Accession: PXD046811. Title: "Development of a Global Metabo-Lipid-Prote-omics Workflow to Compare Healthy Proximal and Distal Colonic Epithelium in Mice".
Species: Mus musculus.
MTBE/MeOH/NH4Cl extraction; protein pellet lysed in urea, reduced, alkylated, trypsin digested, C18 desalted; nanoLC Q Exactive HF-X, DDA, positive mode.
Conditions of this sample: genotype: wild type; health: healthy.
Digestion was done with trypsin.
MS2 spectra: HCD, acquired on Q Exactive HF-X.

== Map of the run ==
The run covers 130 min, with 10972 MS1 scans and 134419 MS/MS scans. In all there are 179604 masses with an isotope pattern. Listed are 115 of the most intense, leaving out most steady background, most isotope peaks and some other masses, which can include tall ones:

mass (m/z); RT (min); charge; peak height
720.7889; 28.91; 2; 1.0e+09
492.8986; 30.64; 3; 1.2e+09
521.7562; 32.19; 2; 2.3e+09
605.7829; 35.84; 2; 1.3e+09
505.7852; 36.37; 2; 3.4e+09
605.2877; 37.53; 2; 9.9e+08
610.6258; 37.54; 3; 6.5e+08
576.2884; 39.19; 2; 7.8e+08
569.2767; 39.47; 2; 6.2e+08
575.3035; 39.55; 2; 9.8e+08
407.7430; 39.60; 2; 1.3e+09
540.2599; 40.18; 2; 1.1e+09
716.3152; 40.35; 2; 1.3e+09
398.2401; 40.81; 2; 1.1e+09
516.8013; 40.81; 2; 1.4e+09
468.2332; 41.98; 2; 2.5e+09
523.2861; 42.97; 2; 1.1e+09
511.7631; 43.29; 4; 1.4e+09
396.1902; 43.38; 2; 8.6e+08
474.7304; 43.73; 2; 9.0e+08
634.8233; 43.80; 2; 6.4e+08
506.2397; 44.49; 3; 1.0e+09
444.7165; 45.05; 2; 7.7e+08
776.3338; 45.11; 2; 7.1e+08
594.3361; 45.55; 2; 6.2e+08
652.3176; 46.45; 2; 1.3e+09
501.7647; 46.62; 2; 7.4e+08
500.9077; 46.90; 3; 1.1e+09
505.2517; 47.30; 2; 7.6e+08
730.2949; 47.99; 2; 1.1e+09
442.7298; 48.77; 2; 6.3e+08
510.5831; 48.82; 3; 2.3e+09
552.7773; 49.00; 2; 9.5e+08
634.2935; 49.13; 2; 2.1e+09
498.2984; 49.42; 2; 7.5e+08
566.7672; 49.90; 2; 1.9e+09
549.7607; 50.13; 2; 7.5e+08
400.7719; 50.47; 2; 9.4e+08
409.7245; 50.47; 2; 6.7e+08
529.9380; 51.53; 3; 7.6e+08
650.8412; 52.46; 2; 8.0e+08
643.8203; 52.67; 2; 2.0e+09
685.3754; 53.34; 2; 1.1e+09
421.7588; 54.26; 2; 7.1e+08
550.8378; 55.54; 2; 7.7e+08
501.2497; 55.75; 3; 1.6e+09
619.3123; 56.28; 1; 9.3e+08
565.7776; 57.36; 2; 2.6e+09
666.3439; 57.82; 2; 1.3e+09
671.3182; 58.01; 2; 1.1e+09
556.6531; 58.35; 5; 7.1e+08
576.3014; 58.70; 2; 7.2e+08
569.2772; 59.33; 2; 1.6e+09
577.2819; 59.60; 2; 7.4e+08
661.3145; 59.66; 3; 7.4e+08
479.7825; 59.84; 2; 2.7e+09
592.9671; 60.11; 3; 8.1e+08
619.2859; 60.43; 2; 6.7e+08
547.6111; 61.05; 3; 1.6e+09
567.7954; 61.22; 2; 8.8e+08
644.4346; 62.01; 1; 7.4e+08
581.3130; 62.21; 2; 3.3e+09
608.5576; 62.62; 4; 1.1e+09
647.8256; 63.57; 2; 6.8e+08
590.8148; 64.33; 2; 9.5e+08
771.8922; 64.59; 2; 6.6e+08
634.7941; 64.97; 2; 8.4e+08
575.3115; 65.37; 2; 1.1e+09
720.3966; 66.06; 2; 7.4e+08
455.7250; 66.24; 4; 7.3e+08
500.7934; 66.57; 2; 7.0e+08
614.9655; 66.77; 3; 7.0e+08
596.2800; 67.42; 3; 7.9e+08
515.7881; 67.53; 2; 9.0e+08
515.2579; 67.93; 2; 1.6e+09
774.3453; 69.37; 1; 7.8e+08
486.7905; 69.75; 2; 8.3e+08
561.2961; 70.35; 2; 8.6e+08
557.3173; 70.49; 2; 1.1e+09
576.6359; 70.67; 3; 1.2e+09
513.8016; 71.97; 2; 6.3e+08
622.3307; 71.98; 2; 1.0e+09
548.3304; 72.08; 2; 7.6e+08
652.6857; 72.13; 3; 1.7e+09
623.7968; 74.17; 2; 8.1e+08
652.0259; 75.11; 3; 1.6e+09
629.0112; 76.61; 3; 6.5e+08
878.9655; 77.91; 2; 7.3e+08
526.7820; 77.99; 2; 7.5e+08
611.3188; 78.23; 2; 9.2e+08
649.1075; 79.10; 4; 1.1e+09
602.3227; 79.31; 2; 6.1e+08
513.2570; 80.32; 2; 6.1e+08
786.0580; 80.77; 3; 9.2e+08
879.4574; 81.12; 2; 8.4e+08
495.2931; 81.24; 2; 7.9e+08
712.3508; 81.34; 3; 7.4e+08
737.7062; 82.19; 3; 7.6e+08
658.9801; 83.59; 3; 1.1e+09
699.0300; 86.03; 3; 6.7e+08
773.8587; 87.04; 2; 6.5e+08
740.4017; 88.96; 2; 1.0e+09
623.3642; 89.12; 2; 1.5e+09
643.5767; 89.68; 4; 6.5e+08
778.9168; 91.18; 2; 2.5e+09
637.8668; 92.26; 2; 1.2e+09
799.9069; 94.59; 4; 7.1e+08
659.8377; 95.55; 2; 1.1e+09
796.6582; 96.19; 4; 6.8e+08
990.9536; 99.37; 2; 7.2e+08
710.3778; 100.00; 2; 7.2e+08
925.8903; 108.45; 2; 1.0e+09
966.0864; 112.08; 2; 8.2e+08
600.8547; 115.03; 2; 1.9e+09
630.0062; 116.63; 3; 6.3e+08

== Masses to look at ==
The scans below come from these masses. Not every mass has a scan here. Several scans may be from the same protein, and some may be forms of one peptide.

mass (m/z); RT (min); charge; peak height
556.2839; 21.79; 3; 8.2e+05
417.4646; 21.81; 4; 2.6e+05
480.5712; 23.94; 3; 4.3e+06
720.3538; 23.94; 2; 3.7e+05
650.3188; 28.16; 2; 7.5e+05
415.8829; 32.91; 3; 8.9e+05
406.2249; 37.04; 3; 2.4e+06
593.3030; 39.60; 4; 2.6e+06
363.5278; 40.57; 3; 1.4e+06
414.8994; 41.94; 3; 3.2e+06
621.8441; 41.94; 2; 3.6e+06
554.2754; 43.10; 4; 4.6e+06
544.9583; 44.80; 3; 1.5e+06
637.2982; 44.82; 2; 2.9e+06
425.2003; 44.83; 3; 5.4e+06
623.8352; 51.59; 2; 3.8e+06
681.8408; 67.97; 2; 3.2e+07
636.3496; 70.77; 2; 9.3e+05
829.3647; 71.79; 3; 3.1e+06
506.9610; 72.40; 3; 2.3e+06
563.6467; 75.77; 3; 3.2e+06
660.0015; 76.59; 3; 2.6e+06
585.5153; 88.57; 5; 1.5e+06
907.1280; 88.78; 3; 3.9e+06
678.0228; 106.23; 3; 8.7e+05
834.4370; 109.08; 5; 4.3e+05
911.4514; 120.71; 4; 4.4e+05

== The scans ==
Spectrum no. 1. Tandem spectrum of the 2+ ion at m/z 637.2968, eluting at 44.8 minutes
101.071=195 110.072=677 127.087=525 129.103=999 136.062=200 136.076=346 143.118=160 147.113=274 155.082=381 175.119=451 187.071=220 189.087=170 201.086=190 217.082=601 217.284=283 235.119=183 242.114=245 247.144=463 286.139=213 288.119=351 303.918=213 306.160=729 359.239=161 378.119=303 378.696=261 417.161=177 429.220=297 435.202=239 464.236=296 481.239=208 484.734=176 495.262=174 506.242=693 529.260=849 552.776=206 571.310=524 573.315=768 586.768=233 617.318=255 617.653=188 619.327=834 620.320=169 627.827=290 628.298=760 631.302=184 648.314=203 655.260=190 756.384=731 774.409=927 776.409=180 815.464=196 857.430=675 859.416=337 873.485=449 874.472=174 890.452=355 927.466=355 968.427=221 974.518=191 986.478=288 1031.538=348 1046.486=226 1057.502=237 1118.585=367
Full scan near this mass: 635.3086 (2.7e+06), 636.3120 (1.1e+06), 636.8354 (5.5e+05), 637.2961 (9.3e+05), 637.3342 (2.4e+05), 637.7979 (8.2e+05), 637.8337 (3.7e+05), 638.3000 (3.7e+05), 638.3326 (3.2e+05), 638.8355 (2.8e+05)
Peptide: TDAETHLAEMR
Probability correct: 99%
From: Nuclear mitotic apparatus protein 1 (Numa1, E9Q7G0)
Peaks accounted for: y9^2+ (529.26), y5 (619.33), precursor-H2O^2+ (628.30), y6 (756.38), y2 (306.16), y4 (506.24), imm. H (110.07), y7 (857.43), b2 (217.08), y1 (175.12), b3 (288.12), y7^2+ (429.22), y8 (986.48), y6^2+ (378.70), y3 (435.20), y9 (1057.50), y10^2+ (586.77), b9 (968.43), internal DA (187.07), internal ETHL (481.24), internal AE (201.09), b6 (655.26), b4 (417.16), y8-H2O^2+ (484.73), a2 (189.09)
Likely also present: GPSGTVSEAQLAR [z=2] - b2 (155.08), b3 (242.11), y3 (359.24), y7 (774.41), y8 (873.49), y11 (1118.59)

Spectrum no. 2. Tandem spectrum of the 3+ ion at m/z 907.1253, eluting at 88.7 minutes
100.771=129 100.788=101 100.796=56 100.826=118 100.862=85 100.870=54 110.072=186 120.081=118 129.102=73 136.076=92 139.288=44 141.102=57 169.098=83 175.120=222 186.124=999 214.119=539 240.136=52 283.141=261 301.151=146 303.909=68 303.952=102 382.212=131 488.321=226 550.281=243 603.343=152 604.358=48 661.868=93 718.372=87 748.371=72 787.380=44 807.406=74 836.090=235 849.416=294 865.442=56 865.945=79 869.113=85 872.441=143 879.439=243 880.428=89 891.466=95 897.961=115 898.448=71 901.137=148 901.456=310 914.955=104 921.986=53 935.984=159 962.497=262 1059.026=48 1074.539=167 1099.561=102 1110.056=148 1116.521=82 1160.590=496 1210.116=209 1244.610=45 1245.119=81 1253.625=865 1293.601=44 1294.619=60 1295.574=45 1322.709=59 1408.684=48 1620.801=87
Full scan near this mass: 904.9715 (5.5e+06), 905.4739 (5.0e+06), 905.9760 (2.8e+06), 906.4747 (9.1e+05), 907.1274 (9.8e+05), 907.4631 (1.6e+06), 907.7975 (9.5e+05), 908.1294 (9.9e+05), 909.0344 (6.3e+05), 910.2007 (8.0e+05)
Peptide: NVSVTAYRPLGGSGGGFHLMDDTVIR
Probability correct: 99%
From: 1,5-anhydro-D-fructose reductase (Akr1e2, Q9DCT1)
Peaks accounted for: a2 (186.12), y24^2+ (1253.63), b2 (214.12), y22^2+ (1160.59), precursor-NH3^3+ (901.46), y7 (849.42), y8 (962.50), b3-H2O (283.14), y9^2+ (550.28), b18^2+ (879.44), y24^3+ (836.09), y4 (488.32), y1 (175.12), y23^2+ (1210.12), imm. H (110.07), y20^2+ (1074.54), b19^2+ (935.98), y5 (603.34), y21^2+ (1110.06), b3 (301.15), b4-H2O (382.21), imm. F (120.08), y18^2+ (914.96), y9 (1099.56), b8 (891.47), imm. Y (136.08), b17 (1620.80), y6 (718.37), y25^3+ (869.11), b22^2+ (1116.52), y24-NH3^2+ (1245.12), b21^2+ (1059.03), y24-H2O^2+ (1244.61)

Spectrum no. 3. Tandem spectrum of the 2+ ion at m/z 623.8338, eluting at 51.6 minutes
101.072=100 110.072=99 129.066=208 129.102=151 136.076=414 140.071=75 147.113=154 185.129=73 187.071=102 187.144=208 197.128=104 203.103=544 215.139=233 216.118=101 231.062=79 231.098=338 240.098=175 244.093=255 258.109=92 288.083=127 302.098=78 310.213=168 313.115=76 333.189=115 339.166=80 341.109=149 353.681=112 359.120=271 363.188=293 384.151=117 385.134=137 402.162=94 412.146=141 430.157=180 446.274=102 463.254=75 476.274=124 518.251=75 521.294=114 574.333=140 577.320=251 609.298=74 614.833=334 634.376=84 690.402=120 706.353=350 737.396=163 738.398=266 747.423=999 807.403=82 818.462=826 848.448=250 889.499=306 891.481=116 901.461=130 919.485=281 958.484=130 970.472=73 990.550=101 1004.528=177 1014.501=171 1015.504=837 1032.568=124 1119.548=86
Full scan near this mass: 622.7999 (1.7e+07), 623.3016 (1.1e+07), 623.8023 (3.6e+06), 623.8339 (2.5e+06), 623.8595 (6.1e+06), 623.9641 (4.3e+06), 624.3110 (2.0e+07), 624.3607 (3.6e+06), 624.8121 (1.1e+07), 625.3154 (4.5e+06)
Peptide: QQVEQLSSSLK
Probability correct: 90%
From: Nuclear mitotic apparatus protein 1 (Numa1, E9Q7G0)
Peaks accounted for: precursor-H2O^2+ (614.83), b2-NH3 (240.10), y1 (147.11), y1-H2O (129.10), y8 (891.48), y5 (521.29), y9 (990.55), a1 (101.07), y6 (634.38), b3-NH3 (339.17)
Likely also present: TEGGYYQITGR [z=2] - b2 (231.10), y3 (333.19), y4 (446.27), y5 (574.33), y6 (737.40), y9 (1014.50)

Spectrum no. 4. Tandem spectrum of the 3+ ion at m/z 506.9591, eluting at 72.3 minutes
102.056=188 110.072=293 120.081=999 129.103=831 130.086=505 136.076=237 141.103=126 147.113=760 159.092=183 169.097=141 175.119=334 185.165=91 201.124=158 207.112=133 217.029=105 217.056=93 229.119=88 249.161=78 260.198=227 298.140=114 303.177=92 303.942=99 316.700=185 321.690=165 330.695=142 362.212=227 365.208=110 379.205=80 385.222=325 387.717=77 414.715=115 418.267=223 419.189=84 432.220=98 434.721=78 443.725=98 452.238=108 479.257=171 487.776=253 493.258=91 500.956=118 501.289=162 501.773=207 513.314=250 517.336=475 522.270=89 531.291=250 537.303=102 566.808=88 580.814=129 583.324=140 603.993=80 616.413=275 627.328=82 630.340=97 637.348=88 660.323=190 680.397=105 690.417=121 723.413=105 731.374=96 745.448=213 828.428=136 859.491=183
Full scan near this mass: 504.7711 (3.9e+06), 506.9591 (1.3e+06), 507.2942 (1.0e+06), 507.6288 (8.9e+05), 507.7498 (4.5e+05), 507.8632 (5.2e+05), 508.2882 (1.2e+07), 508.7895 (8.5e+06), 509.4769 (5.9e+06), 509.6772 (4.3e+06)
Peptide: RLDKFNEVVSALK
Probability correct: 99%
From: Unconventional myosin-VI (Myo6, Q64331)
Peaks accounted for: imm. F (120.08), y1-H2O (129.10), y1 (147.11), y1-NH3 (130.09), y5 (517.34), b3 (385.22), b4 (513.31), y2 (260.20), y4 (418.27), y7 (745.45), b8^2+ (501.77), imm. E (102.06), y8 (859.49), b5-H2O^2+ (321.69), precursor-NH3^3+ (501.29), y4-NH3^2+ (201.12), b5^2+ (330.70), precursor-H2O^3+ (500.96), b7^2+ (452.24), b7-NH3^2+ (443.73), b11^2+ (630.34), b8-NH3^2+ (493.26), internal LD (229.12), b6-NH3^2+ (379.21), b6^2+ (387.72)

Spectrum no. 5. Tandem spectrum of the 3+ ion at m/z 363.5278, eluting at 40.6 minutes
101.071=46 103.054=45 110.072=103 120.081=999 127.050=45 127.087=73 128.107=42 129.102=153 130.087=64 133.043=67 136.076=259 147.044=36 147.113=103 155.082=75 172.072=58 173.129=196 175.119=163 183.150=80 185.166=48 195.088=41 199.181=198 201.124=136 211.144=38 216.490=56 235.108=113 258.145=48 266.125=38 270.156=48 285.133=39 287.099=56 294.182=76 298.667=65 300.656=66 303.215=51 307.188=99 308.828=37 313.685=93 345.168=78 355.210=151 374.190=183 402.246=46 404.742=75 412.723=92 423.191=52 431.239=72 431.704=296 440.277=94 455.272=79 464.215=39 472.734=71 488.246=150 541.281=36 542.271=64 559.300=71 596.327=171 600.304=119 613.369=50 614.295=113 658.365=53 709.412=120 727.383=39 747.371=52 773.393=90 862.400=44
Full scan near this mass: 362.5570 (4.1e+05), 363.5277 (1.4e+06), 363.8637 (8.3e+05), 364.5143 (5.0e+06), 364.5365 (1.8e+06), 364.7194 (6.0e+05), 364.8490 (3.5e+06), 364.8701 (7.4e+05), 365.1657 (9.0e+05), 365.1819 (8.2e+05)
Peptide: LIDFC(+57.02)HKR
Probability correct: 99%
From: 1,5-anhydro-D-fructose reductase (Akr1e2, Q9DCT1)
Peaks accounted for: imm. F (120.08), y6^2+ (431.70), a2 (199.18), y5^2+ (374.19), y1 (175.12), y7^2+ (488.25), y4 (600.30), imm. H (110.07), y3 (440.28), imm. C(cam) (133.04), y4^2+ (300.66), y6-NH3^2+ (423.19), y5 (747.37), y2 (303.22), y6 (862.40)
Likely also present: FGNDVQHFK [z=3] - y1 (147.11), y2 (294.18), y3 (431.24), y4 (559.30), y5 (658.37), y6 (773.39)

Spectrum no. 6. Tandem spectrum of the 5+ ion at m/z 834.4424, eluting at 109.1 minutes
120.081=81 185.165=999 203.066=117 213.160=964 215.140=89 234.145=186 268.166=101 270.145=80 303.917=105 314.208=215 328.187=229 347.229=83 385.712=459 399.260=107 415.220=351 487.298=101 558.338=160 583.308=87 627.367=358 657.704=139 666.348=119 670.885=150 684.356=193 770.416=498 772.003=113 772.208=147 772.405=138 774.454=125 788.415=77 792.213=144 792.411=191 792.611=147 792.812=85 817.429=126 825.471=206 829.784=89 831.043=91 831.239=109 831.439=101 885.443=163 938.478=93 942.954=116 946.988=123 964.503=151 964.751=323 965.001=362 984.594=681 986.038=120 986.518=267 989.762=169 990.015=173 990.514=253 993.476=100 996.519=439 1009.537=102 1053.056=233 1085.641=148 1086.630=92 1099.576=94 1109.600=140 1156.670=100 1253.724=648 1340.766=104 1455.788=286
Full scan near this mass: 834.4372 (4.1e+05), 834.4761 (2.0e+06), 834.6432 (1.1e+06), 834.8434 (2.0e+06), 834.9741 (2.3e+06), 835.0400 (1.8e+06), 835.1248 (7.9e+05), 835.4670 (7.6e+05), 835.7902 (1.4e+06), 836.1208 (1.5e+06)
Peptide: VLTPTQVMNRPSSISWDGLDPGKLYTLVLTDPDAPSRK
Probability correct: 60%
From: Phosphatidylethanolamine-binding protein 1 (Pebp1, P70296), if the peptide is right
Peaks accounted for: a2 (185.17), b2 (213.16), y7 (770.42), y7^2+ (385.71), b3 (314.21), y8 (885.44), y5 (558.34), y18^3+ (657.70), precursor-NH3^5+ iso1 (831.24), y4 (487.30), precursor-NH3^5+ iso2 (831.44), y10 (1099.58), precursor-NH3^5+ (831.04)

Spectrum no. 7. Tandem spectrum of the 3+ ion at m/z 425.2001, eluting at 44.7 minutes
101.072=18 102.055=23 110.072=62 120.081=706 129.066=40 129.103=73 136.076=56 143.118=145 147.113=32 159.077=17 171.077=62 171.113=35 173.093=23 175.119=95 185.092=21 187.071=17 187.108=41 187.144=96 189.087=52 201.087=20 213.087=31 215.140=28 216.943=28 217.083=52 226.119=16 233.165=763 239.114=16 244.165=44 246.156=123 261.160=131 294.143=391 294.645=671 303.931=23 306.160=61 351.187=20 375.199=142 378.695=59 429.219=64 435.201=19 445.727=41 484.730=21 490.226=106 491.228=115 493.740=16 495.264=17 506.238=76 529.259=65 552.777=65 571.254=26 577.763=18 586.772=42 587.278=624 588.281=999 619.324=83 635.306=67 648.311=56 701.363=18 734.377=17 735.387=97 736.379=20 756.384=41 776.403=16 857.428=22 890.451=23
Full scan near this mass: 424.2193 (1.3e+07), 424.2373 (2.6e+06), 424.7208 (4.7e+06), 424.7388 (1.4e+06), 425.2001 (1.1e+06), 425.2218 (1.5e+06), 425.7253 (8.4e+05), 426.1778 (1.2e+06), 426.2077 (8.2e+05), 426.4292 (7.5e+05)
The same neutral mass as scan 1, in a different charge state and at about the same time. Shared peaks include scan 1's y4, y5, y6, y6^2+, y7, y7^2+, y9^2+ and y10^2+.
Peptide: TDAETHLAEMR
Probability correct: 90%
From: Nuclear mitotic apparatus protein 1 (Numa1, E9Q7G0)
Peaks accounted for: y1 (175.12), y5 (619.32), y4 (506.24), y9^2+ (529.26), y7^2+ (429.22), imm. H (110.07), y2 (306.16), y6^2+ (378.70), a2 (189.09), b2 (217.08), y10^2+ (586.77), y6 (756.38), imm. E (102.06), y7 (857.43), y8-H2O^2+ (484.73), y3 (435.20), y10-H2O^2+ (577.76), y8^2+ (493.74)

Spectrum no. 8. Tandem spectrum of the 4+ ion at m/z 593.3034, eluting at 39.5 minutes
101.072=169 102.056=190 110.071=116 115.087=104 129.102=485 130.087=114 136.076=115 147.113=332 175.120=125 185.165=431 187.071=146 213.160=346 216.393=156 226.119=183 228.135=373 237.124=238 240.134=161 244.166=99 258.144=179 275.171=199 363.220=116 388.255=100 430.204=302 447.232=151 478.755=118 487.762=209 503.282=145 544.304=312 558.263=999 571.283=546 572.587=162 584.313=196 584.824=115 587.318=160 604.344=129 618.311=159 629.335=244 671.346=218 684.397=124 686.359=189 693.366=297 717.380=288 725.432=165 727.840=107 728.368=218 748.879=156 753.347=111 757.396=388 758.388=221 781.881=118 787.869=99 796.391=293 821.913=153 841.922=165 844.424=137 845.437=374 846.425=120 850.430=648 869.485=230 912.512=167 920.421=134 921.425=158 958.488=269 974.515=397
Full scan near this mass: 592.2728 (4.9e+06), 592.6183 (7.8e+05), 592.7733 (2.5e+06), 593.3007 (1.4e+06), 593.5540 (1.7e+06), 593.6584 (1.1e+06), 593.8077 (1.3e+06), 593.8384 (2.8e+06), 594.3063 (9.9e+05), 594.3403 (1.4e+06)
Peptide: RASDQLGEQQGRPFSSTHAAVK
Probability correct: 90%
From: Nuclear mitotic apparatus protein 1 (Numa1, E9Q7G0)
Peaks accounted for: b5 (558.26), y16^2+ (850.43), y1-H2O (129.10), y14^2+ (757.40), y1 (147.11), b4 (430.20), y13^2+ (693.37), y12^2+ (629.34), b6 (671.35), b7 (728.37), imm. E (102.06), imm. Q (101.07), y16-NH3^2+ (841.92), y14-NH3^2+ (748.88), y15^2+ (821.91), imm. H (110.07), y1-NH3 (130.09), y4 (388.26)

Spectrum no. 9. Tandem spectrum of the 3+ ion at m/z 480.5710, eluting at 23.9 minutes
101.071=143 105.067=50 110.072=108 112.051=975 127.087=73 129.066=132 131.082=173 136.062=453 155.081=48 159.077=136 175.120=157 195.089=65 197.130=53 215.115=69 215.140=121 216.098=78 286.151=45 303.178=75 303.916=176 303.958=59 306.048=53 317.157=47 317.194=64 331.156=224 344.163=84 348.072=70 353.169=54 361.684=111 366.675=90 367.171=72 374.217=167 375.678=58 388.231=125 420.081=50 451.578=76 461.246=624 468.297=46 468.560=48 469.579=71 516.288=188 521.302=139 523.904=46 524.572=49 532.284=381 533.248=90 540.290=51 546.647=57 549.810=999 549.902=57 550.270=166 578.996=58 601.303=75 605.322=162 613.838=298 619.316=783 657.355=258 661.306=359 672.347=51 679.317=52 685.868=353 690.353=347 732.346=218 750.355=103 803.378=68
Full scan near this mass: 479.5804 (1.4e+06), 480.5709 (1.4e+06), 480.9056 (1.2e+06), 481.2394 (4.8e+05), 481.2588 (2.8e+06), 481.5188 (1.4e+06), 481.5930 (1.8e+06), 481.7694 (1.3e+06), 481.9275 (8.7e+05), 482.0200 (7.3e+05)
Peptide: ELGHNQAASASAQR
Probability correct: 99%
From: Nuclear mitotic apparatus protein 1 (Numa1, E9Q7G0)
Peaks accounted for: y6 (619.32), y4 (461.25), y5 (532.28), b6-H2O (661.31), y7 (690.35), b6-H2O^2+ (331.16), b7-H2O (732.35), y3 (374.22), y1 (175.12), imm. Q (101.07), a2 (215.14), imm. H (110.07), b7 (750.36), b7-H2O^2+ (366.68), b5-H2O (533.25), y2 (303.18), y6-H2O (601.30), b7-NH3^2+ (367.17), b8-H2O (803.38), b7^2+ (375.68), b6 (679.32), y7-H2O (672.35), y2-NH3 (286.15)

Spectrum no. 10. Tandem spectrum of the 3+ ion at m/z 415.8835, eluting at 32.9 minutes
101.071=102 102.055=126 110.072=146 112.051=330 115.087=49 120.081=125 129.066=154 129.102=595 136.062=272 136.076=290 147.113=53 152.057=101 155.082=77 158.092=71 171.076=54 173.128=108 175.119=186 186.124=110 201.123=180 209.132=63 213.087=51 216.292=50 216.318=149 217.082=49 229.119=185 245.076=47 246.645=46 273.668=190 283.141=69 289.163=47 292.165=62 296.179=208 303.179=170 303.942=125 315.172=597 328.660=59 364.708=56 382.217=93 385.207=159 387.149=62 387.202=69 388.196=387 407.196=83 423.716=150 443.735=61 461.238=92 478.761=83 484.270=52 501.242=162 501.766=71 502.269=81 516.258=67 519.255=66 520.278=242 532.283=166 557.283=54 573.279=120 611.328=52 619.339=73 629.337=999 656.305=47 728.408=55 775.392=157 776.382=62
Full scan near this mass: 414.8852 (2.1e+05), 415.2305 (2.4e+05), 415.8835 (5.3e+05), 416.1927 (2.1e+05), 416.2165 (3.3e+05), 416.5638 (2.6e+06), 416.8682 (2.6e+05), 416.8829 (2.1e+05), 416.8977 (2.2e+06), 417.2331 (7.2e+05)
Peptide: AGASLAPGPHPDR
Probability correct: 90%
From: MAP7 domain-containing protein 1 (Map7d1, A2AJI0)
Peaks accounted for: y7^2+ (388.20), y1 (175.12), y7 (775.39), b2 (129.07), y8^2+ (423.72), imm. H (110.07), a2 (101.07), y1-NH3 (158.09), y3 (387.20)
Likely also present: YKDLVPDNRK [z=3] - y1 (147.11), b2 (292.17), b3 (407.20), b4 (520.28), y4 (532.28), y5 (629.34), y6 (728.41)

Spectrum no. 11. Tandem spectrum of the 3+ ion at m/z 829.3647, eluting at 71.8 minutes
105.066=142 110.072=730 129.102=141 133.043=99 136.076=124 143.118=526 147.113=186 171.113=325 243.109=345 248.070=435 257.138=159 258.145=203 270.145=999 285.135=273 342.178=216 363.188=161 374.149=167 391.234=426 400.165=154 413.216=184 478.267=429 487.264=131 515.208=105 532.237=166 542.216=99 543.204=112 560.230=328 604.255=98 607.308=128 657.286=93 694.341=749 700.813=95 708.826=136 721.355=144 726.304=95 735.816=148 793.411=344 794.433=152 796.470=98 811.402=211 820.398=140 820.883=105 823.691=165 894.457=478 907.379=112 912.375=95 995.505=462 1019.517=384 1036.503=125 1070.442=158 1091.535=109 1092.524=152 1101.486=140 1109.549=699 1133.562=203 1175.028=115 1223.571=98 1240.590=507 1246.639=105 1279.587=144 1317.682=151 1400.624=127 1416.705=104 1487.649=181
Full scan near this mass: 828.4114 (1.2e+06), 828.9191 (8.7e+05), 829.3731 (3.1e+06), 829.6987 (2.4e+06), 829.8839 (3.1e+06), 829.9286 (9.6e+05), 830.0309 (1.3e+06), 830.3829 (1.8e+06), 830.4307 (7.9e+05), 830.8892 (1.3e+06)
Peptide: HFDC(+57.02)AYLYHNESEVGMGISEK
Probability correct: 99%
From: 1,5-anhydro-D-fructose reductase (Akr1e2, Q9DCT1)
Peaks accounted for: imm. H (110.07), b2 (285.14), y2-H2O (258.15), y1 (147.11), precursor-NH3^3+ (823.69), y3 (363.19), a2 (257.14), b8 (1070.44), b3 (400.17), y12 (1279.59), y7 (721.36), y1-H2O (129.10), y19^2+ (1101.49), y13^2+ (708.83), y10 (1036.50), imm. Y (136.08), b7 (907.38), imm. C(cam) (133.04), b9^2+ (604.26)
Likely also present: GISC(+57.02)MNTTVSESPFK [z=2] - b2 (171.11), y3 (391.23), y4 (478.27), y5 (607.31), y6 (694.34), y7 (793.41), y8 (894.46), y9 (995.51), y10 (1109.55), y11 (1240.59), y12 (1400.62), y13 (1487.65)

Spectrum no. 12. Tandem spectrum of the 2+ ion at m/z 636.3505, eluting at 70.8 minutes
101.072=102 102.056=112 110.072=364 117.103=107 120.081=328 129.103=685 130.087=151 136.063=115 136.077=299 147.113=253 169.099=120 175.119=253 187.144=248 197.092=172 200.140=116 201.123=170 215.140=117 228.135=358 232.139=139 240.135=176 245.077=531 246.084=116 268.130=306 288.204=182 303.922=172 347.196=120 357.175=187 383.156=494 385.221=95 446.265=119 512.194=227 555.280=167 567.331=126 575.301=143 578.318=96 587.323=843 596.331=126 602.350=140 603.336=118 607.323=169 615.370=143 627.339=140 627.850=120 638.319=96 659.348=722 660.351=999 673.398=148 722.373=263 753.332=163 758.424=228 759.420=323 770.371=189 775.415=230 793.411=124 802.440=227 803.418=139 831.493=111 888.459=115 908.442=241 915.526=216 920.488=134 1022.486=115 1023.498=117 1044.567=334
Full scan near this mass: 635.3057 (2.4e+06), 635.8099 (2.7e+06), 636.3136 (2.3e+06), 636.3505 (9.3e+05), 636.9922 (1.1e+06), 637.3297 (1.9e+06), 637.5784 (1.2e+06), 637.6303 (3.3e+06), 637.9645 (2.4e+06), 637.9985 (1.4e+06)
Peptide: VQELEAALATAR
Probability correct: 90%
From: Calcium-binding and coiled-coil domain-containing protein 1 (Calcoco1, Q8CGU1)
Peaks accounted for: b2 (228.14), y10 (1044.57), y1 (175.12), y8 (802.44), y9 (915.53), b3 (357.18), y7 (673.40), precursor-H2O^2+ (627.34), a2 (200.14), imm. E (102.06), imm. Q (101.07)

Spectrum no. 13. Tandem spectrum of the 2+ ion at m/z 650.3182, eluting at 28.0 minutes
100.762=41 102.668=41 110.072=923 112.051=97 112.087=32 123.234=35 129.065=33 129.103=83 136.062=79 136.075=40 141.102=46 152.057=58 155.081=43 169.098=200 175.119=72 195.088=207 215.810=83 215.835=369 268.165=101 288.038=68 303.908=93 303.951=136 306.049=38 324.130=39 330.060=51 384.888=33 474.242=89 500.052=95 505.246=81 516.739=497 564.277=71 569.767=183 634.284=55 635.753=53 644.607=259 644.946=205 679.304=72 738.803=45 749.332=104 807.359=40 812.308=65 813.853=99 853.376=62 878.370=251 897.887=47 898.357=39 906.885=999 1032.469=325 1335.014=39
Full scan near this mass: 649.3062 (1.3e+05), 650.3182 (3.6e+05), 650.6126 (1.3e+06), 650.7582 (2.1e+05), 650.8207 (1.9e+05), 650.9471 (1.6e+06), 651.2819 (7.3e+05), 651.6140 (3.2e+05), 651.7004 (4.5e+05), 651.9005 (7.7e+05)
Peptide: APVPGAQN(+0.98)SSQSR
Probability correct: 98%
From: Stomatin-like protein 2, mitochondrial (Stoml2, Q99JB2)
Peaks accounted for: y10^2+ (516.74), y10 (1032.47), b2 (169.10), b3 (268.17), y6 (679.30), y1 (175.12), y5 (564.28), a2 (141.10), y7 (807.36), imm. R-NH3 (112.09)

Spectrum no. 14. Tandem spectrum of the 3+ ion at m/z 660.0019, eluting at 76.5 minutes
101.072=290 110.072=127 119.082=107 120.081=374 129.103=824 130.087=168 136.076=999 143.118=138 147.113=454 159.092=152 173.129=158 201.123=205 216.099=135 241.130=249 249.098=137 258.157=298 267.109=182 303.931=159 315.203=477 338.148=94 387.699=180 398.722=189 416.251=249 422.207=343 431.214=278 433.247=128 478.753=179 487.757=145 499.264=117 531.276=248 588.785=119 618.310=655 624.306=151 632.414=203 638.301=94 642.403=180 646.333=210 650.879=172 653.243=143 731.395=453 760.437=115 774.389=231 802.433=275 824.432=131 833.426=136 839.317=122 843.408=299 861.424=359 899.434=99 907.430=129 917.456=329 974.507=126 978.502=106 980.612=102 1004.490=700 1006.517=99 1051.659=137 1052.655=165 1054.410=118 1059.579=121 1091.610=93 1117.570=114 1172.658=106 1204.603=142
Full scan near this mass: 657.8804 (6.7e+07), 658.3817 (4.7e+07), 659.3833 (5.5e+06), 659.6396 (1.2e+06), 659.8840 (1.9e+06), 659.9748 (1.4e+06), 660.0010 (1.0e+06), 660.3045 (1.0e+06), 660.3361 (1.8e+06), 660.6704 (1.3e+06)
Peptide: TRPGSFQSLSDALSDTPAK
Probability correct: 99%
From: Spermatogenesis-defective protein 39 homolog (Vipas39, Q8BGQ1)
Peaks accounted for: y1-H2O (129.10), y10 (1004.49), y6 (618.31), y3 (315.20), y1 (147.11), y7 (731.40), imm. F (120.08), b8 (861.42), b8-H2O^2+ (422.21), y9 (917.46), b8-H2O (843.41), b2 (258.16), imm. Q (101.07), b8^2+ (431.21), y8 (802.43), b2-NH3 (241.13), y4 (416.25), y5 (531.28), b7 (774.39), b6 (646.33), y2-NH3 (201.12), b7^2+ (387.70), b9-H2O^2+ (478.75), y1-NH3 (130.09), b12^2+ (624.31), b9^2+ (487.76), y12 (1204.60), a8 (833.43), internal QS (216.10), b9 (974.51), b11^2+ (588.79), b5 (499.26), y11 (1117.57)

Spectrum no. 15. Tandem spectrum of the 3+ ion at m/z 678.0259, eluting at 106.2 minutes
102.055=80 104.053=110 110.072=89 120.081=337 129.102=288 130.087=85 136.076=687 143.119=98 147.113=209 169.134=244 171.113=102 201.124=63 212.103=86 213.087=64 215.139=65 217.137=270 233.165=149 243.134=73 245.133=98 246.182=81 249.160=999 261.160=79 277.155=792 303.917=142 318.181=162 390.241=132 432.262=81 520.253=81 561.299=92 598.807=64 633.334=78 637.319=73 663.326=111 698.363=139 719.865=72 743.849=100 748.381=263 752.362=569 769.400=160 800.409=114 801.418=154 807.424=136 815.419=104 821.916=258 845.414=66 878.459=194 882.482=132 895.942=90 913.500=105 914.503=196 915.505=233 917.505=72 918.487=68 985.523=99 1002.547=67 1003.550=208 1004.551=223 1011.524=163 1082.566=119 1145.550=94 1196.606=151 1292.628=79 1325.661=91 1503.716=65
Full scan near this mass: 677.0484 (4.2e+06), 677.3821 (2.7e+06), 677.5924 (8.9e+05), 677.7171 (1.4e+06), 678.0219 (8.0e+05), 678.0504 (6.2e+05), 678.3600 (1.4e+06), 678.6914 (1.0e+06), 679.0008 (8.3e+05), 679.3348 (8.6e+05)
Peptide: LYLFGLENAELAHEWVK
Probability correct: 99%
From: Arf-GAP with Rho-GAP domain, ANK repeat and PH domain-containing protein 1 (Arap1, Q4LDD4)
Peaks accounted for: a2 (249.16), b2 (277.16), imm. Y (136.08), imm. F (120.08), y1-H2O (129.10), y13^2+ (748.38), y14^2+ (821.92), y1 (147.11), y15^2+ (878.46), y8 (1011.52), internal LFG (318.18), y6 (769.40), y10 (1196.61), internal LF-CO (233.17), y5 (698.36), y7 (882.48), b3 (390.24), y9 (1082.57), y11^2+ (663.33), internal GL (171.11), internal GL-CO (143.12), y4 (561.30), y11 (1325.66), imm. H (110.07), y1-NH3 (130.09), y3 (432.26), y2 (246.18), imm. E (102.06), internal LF (261.16), internal LE (243.13), y12^2+ (719.87), internal LE-CO (215.14), y10^2+ (598.81)
Likely also present: LMSSLPNFC(+57.02)GIFNHLER [z=3] - b2 (245.13), y6 (815.42), y8 (985.52), y9 (1145.55), y10 (1292.63), y12 (1503.72)

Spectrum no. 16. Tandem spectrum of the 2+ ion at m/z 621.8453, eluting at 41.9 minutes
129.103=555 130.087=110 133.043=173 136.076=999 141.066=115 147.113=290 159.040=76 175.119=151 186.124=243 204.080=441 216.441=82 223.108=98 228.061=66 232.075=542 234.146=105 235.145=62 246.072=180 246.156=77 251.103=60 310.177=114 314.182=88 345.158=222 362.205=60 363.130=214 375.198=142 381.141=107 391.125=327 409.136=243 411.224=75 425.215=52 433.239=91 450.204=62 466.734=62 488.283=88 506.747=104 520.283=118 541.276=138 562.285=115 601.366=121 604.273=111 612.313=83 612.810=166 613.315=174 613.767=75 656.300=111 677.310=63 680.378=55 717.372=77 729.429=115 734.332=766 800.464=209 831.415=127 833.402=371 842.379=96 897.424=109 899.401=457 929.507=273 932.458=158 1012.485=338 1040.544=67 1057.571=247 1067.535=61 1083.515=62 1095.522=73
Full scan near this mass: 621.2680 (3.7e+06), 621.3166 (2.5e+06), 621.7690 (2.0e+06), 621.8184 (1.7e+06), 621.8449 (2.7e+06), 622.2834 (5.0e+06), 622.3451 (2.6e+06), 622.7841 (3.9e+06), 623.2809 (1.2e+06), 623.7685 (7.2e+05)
Peptide: GKQEAQLLAER
Probability correct: 99%
From: Nuclear mitotic apparatus protein 1 (Numa1, E9Q7G0)
Peaks accounted for: y8 (929.51), y9 (1057.57), b2 (186.12), y7 (800.46), y1 (175.12), y3 (375.20), y5 (601.37), y9-H2O^2+ (520.28), y6 (729.43), b3 (314.18), y4 (488.28), y9-NH3 (1040.54), b4-H2O (425.22)
Likely also present: C(+57.02)ALGWDHQEK [z=2] - y1 (147.11), b2 (232.08), b3 (345.16), y4 (541.28), y5 (656.30), y6 (842.38), y7 (899.40), y8 (1012.49)

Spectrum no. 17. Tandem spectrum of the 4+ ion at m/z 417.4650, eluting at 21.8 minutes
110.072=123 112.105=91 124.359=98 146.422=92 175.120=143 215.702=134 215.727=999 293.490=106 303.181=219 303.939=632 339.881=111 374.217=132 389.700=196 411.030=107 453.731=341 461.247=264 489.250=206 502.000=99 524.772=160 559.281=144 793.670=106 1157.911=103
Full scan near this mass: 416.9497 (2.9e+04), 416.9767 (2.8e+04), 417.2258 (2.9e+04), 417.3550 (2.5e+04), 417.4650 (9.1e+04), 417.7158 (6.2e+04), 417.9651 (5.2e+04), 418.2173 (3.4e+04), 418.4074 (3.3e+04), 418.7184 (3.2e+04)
Relative to scan 9, the neutral mass is about 227.14 Da heavier. The peaks in common include scan 9's y1, y2, y3 and y4. Moved by the same mass, divided by the ion's charge: that scan's b7^2+ to 489.25 (b9^2+ here).
Peptide: ARELGHNQAASASAQR
Probability correct: 99%
From: Nuclear mitotic apparatus protein 1 (Numa1, E9Q7G0)
Peaks accounted for: b8^2+ (453.73), y4 (461.25), y2 (303.18), b9^2+ (489.25), b7^2+ (389.70), b10^2+ (524.77), b11-H2O^2+ (559.28), y1 (175.12), y3 (374.22), imm. H (110.07)

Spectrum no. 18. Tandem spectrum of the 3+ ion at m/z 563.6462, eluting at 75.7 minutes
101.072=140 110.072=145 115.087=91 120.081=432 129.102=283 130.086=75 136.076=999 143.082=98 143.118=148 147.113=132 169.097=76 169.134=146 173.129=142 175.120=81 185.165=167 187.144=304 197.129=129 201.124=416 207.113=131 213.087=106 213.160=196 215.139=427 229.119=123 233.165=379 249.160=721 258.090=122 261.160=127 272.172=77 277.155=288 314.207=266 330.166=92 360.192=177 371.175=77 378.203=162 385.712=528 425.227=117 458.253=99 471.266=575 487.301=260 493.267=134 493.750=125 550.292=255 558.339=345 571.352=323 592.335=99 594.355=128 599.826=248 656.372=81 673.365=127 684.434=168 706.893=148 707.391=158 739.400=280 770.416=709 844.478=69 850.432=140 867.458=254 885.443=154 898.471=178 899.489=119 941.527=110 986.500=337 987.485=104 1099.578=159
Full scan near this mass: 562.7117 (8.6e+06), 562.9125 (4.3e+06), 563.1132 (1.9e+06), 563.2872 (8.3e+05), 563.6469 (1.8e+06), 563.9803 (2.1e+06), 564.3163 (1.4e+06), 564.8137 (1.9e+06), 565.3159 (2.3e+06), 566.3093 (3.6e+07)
Peptide: LYTLVLTDPDAPSRK
Probability correct: 99%
From: Phosphatidylethanolamine-binding protein 1 (Pebp1, P70296)
Peaks accounted for: imm. Y (136.08), a2 (249.16), y7 (770.42), y7^2+ (385.71), internal TL (215.14), y5 (558.34), y9 (986.50), internal TL-CO (187.14), b2 (277.16), y1-H2O (129.10), internal TLV (314.21), y4 (487.30), y10^2+ (550.29), y11^2+ (599.83), internal LV (213.16), b3-H2O (360.19), internal LV-CO (185.17), b3 (378.20), y10 (1099.58), y13^2+ iso1 (707.39), y8 (885.44), y13^2+ (706.89), y1 (147.11), internal TL-H2O (197.13), y6 (673.37), y9^2+ (493.75), internal DP (213.09), internal LTD (330.17), y12^2+ (656.37), internal AP (169.10), y1-NH3 (130.09)

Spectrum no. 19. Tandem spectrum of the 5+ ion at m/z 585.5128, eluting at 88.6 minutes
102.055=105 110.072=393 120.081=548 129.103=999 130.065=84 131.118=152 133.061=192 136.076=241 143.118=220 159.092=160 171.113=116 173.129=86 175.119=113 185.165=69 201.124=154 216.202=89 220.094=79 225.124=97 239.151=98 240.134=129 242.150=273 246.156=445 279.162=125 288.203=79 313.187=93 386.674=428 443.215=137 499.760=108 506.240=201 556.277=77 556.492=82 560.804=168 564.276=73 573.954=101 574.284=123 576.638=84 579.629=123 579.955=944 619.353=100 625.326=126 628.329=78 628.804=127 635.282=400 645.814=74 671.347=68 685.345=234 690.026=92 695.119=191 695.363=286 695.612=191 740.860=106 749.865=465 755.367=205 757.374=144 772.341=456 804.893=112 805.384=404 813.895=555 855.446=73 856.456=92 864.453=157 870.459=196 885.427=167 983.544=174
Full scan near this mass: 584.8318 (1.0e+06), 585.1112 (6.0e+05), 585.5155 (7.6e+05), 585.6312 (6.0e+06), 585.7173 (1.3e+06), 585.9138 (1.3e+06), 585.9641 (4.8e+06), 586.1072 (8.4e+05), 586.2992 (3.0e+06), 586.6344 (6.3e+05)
Peptide: NEILQGKLSQLEDQATRLQESPAPEK isolated at M+1
Probability correct: 60%
From: Nuclear mitotic apparatus protein 1 (Numa1, E9Q7G0), if the peptide is right
Peaks accounted for: y1-H2O (129.10), b9 (983.54), y8 (885.43), y7 (757.37), y8^2+ (443.22), y9^2+ (499.76), imm. E (102.06), y6 (628.33)

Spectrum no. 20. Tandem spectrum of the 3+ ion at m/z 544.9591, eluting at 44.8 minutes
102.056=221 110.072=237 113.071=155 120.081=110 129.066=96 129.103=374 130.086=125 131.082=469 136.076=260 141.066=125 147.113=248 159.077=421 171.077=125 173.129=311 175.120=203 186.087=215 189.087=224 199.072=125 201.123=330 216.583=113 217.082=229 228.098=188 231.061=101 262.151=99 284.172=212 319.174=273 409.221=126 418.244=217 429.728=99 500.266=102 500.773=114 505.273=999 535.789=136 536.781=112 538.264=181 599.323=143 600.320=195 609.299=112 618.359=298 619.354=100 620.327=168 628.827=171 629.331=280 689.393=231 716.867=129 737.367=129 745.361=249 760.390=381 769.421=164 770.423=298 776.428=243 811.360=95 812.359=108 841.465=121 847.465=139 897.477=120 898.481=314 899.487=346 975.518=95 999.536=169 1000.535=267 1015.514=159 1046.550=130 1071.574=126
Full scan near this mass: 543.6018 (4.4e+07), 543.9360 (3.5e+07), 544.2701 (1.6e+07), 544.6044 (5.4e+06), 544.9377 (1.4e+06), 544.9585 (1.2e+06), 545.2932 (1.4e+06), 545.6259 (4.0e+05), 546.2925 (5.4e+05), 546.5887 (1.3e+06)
Peptide: LSEEKAQASAISVGSR
Probability correct: 99%
From: Tubulin-folding cofactor B (Tbcb, Q9D1E6)
Peaks accounted for: y5 (505.27), y15^2+ (760.39), b2 (201.12), a2 (173.13), y6 (618.36), y3 (319.17), y8 (776.43), y7 (689.39), imm. E (102.06), y4 (418.24), y1 (175.12), b10 (1015.51), y9 (847.47), y11 (1046.55), y14^2+ (716.87), y2 (262.15), y10 (975.52)

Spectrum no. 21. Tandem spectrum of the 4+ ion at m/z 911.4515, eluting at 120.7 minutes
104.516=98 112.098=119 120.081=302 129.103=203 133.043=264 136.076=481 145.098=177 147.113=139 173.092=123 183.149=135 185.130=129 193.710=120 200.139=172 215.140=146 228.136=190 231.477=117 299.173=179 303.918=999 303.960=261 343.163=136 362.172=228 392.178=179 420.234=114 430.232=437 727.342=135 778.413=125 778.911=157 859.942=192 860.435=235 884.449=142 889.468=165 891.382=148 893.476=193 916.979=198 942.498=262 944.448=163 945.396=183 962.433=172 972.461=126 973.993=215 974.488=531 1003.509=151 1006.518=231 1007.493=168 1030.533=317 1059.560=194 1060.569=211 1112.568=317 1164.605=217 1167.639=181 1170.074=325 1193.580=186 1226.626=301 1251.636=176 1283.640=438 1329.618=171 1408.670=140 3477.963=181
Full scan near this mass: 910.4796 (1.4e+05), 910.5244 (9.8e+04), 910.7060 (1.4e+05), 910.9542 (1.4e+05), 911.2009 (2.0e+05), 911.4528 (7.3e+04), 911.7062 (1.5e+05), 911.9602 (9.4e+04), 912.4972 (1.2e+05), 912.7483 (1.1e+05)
Peptide: TAC(+57.02)TNTLEALN(+0.98)LDYLDLYLIHWPM(+15.99)GFKPGEK isolated at M+2
Probability correct: 85%
From: 1,5-anhydro-D-fructose reductase (Akr1e2, Q9DCT1)
Peaks accounted for: y16^2+ iso1 (974.49), imm. Y (136.08), y21^2+ (1283.64), y4 (430.23), y17^2+ (1030.53), imm. F (120.08), imm. C(cam) (133.04), y9 (1006.52), y16^2+ (973.99), y1-H2O (129.10), y14^2+ (859.94), b9-NH3 (945.40), a2 (145.10), y21-CH4SO^2+ (1251.64), b9 (962.43), y11 (1329.62), y13^2+ iso1 (778.91), b8 (891.38), y1 (147.11), y13^2+ (778.41), b2 (173.09)

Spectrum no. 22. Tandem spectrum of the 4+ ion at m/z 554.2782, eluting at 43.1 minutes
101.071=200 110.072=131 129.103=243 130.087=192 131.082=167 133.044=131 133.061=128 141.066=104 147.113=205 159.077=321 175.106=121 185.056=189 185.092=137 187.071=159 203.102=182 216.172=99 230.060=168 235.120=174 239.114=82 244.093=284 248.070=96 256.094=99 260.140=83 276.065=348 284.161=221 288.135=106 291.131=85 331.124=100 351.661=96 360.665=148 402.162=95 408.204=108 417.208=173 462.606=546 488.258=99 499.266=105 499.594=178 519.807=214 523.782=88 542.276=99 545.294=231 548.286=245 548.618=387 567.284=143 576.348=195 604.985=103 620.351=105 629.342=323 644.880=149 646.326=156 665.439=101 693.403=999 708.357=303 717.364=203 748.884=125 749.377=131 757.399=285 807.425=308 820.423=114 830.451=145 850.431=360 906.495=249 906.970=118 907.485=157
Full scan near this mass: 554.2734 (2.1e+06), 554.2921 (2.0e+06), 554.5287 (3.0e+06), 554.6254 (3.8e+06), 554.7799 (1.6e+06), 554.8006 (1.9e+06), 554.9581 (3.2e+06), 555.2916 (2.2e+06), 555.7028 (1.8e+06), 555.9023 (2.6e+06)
Compared with scan 8, this peptide measures about 156.10 Da lighter. Shared peaks include that scan's y1, y12^2+, y14^2+ and y16^2+. Moved by the same mass: scan 8's b5 to 402.16 (b4 here).
Peptide: ASDQLGEQQGRPFSSTHAAVK
Probability correct: 90%
From: Nuclear mitotic apparatus protein 1 (Numa1, E9Q7G0)
Peaks accounted for: y15^3+ iso1 (548.62), y16^2+ (850.43), y12^2+ (629.34), b2 (159.08), y14^2+ (757.40), y15^3+ (548.29), y1-H2O (129.10), y1 (147.11), imm. Q (101.07), y1-NH3 (130.09), a2 (131.08), y16^3+ (567.28), imm. H (110.07), y14-NH3^2+ (748.88), y17^2+ (906.97), b2-H2O (141.07), y17^3+ (604.99), internal SDQ (331.12), b3-H2O (256.09), b4 (402.16)

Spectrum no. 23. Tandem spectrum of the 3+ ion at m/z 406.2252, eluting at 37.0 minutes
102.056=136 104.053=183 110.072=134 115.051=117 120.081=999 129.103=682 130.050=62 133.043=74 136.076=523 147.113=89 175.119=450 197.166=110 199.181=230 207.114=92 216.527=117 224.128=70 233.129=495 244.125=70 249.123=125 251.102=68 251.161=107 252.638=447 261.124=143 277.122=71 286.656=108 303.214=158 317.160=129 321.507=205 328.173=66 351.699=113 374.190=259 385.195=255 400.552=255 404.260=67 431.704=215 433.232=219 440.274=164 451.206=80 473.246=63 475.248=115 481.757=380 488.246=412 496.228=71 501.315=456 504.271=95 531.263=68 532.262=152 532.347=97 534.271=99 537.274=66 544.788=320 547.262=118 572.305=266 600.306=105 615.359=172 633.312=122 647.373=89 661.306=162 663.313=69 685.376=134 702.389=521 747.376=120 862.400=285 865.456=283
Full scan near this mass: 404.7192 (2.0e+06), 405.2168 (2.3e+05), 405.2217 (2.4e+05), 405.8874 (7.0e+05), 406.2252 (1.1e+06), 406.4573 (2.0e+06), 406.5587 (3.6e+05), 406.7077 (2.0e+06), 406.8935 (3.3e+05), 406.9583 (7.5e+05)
Compared with scan 5, the neutral mass is about 128.09 Da heavier. Recurring here: that scan's y2, y3, y4, y5, y5^2+, y6, y6^2+ and y7^2+.
Peptide: KLIDFC(+57.02)HKR
Probability correct: 99%
From: 1,5-anhydro-D-fructose reductase (Akr1e2, Q9DCT1)
Peaks accounted for: imm. F (120.08), y1 (175.12), y7^2+ (488.25), y8^2+ (544.79), y6 (862.40), y5^2+ (374.19), precursor-NH3^3+ (400.55), y6^2+ (431.70), y3 (440.27), y2 (303.21), imm. H (110.07), y5 (747.38), y4 (600.31), imm. C(cam) (133.04)
Likely also present: GGNRFEPYSNPTKR [z=4] - b2 (115.05), b4 (385.20), y3 (404.26), y4 (501.32), b5 (532.26), y5 (615.36), b6 (661.31), y6 (702.39), y7 (865.46)

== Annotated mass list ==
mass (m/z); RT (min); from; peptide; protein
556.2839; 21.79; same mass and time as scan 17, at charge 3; ARELGHNQAASASAQR; Numa1
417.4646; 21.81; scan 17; ARELGHNQAASASAQR; Numa1
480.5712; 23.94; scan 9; ELGHNQAASASAQR; Numa1
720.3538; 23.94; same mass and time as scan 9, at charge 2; ELGHNQAASASAQR; Numa1
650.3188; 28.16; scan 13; APVPGAQN(+0.98)SSQSR; Stoml2
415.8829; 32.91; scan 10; AGASLAPGPHPDR; Map7d1
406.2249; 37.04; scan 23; KLIDFC(+57.02)HKR; Akr1e2
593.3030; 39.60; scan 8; RASDQLGEQQGRPFSSTHAAVK; Numa1
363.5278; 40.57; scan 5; LIDFC(+57.02)HKR; Akr1e2
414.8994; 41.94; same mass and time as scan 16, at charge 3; GKQEAQLLAER; Numa1
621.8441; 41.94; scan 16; GKQEAQLLAER; Numa1
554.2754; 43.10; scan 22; ASDQLGEQQGRPFSSTHAAVK; Numa1
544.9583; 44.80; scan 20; LSEEKAQASAISVGSR; Tbcb
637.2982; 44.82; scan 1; TDAETHLAEMR; Numa1
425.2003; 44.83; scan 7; TDAETHLAEMR; Numa1
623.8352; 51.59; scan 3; QQVEQLSSSLK; Numa1
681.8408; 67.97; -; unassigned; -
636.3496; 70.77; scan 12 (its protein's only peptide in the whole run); VQELEAALATAR; Calcoco1 (rests on one peptide)
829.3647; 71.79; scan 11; HFDC(+57.02)AYLYHNESEVGMGISEK; Akr1e2
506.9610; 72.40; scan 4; RLDKFNEVVSALK; Myo6
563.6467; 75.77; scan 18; LYTLVLTDPDAPSRK; Pebp1
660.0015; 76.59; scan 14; TRPGSFQSLSDALSDTPAK; Vipas39
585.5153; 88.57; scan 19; NEILQGKLSQLEDQATRLQESPAPEK isolated at M+1 (uncertain); Numa1, if the peptide is right
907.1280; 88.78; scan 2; NVSVTAYRPLGGSGGGFHLMDDTVIR; Akr1e2
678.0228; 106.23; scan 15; LYLFGLENAELAHEWVK; Arap1
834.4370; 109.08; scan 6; VLTPTQVMNRPSSISWDGLDPGKLYTLVLTDPDAPSRK (uncertain); Pebp1, if the peptide is right
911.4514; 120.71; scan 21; TAC(+57.02)TNTLEALN(+0.98)LDYLDLYLIHWPM(+15.99)GFKPGEK isolated at M+2; Akr1e2

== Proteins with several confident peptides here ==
- Scans 1, 3, 7, 8, 9, 16, 17 and 22: 7 peptides of Nuclear mitotic apparatus protein 1 (Numa1, E9Q7G0). These scans cover residues 442-452, 545-555, 934-955, 1171-1186 and 1481-1491 of its 2094 residues. Scan 19 may belong here too.
- Scans 2, 5, 11, 21 and 23: 5 peptides of 1,5-anhydro-D-fructose reductase (Akr1e2, Q9DCT1). These scans cover residues 33-53, 82-112 and 186-220 of its 301 residues.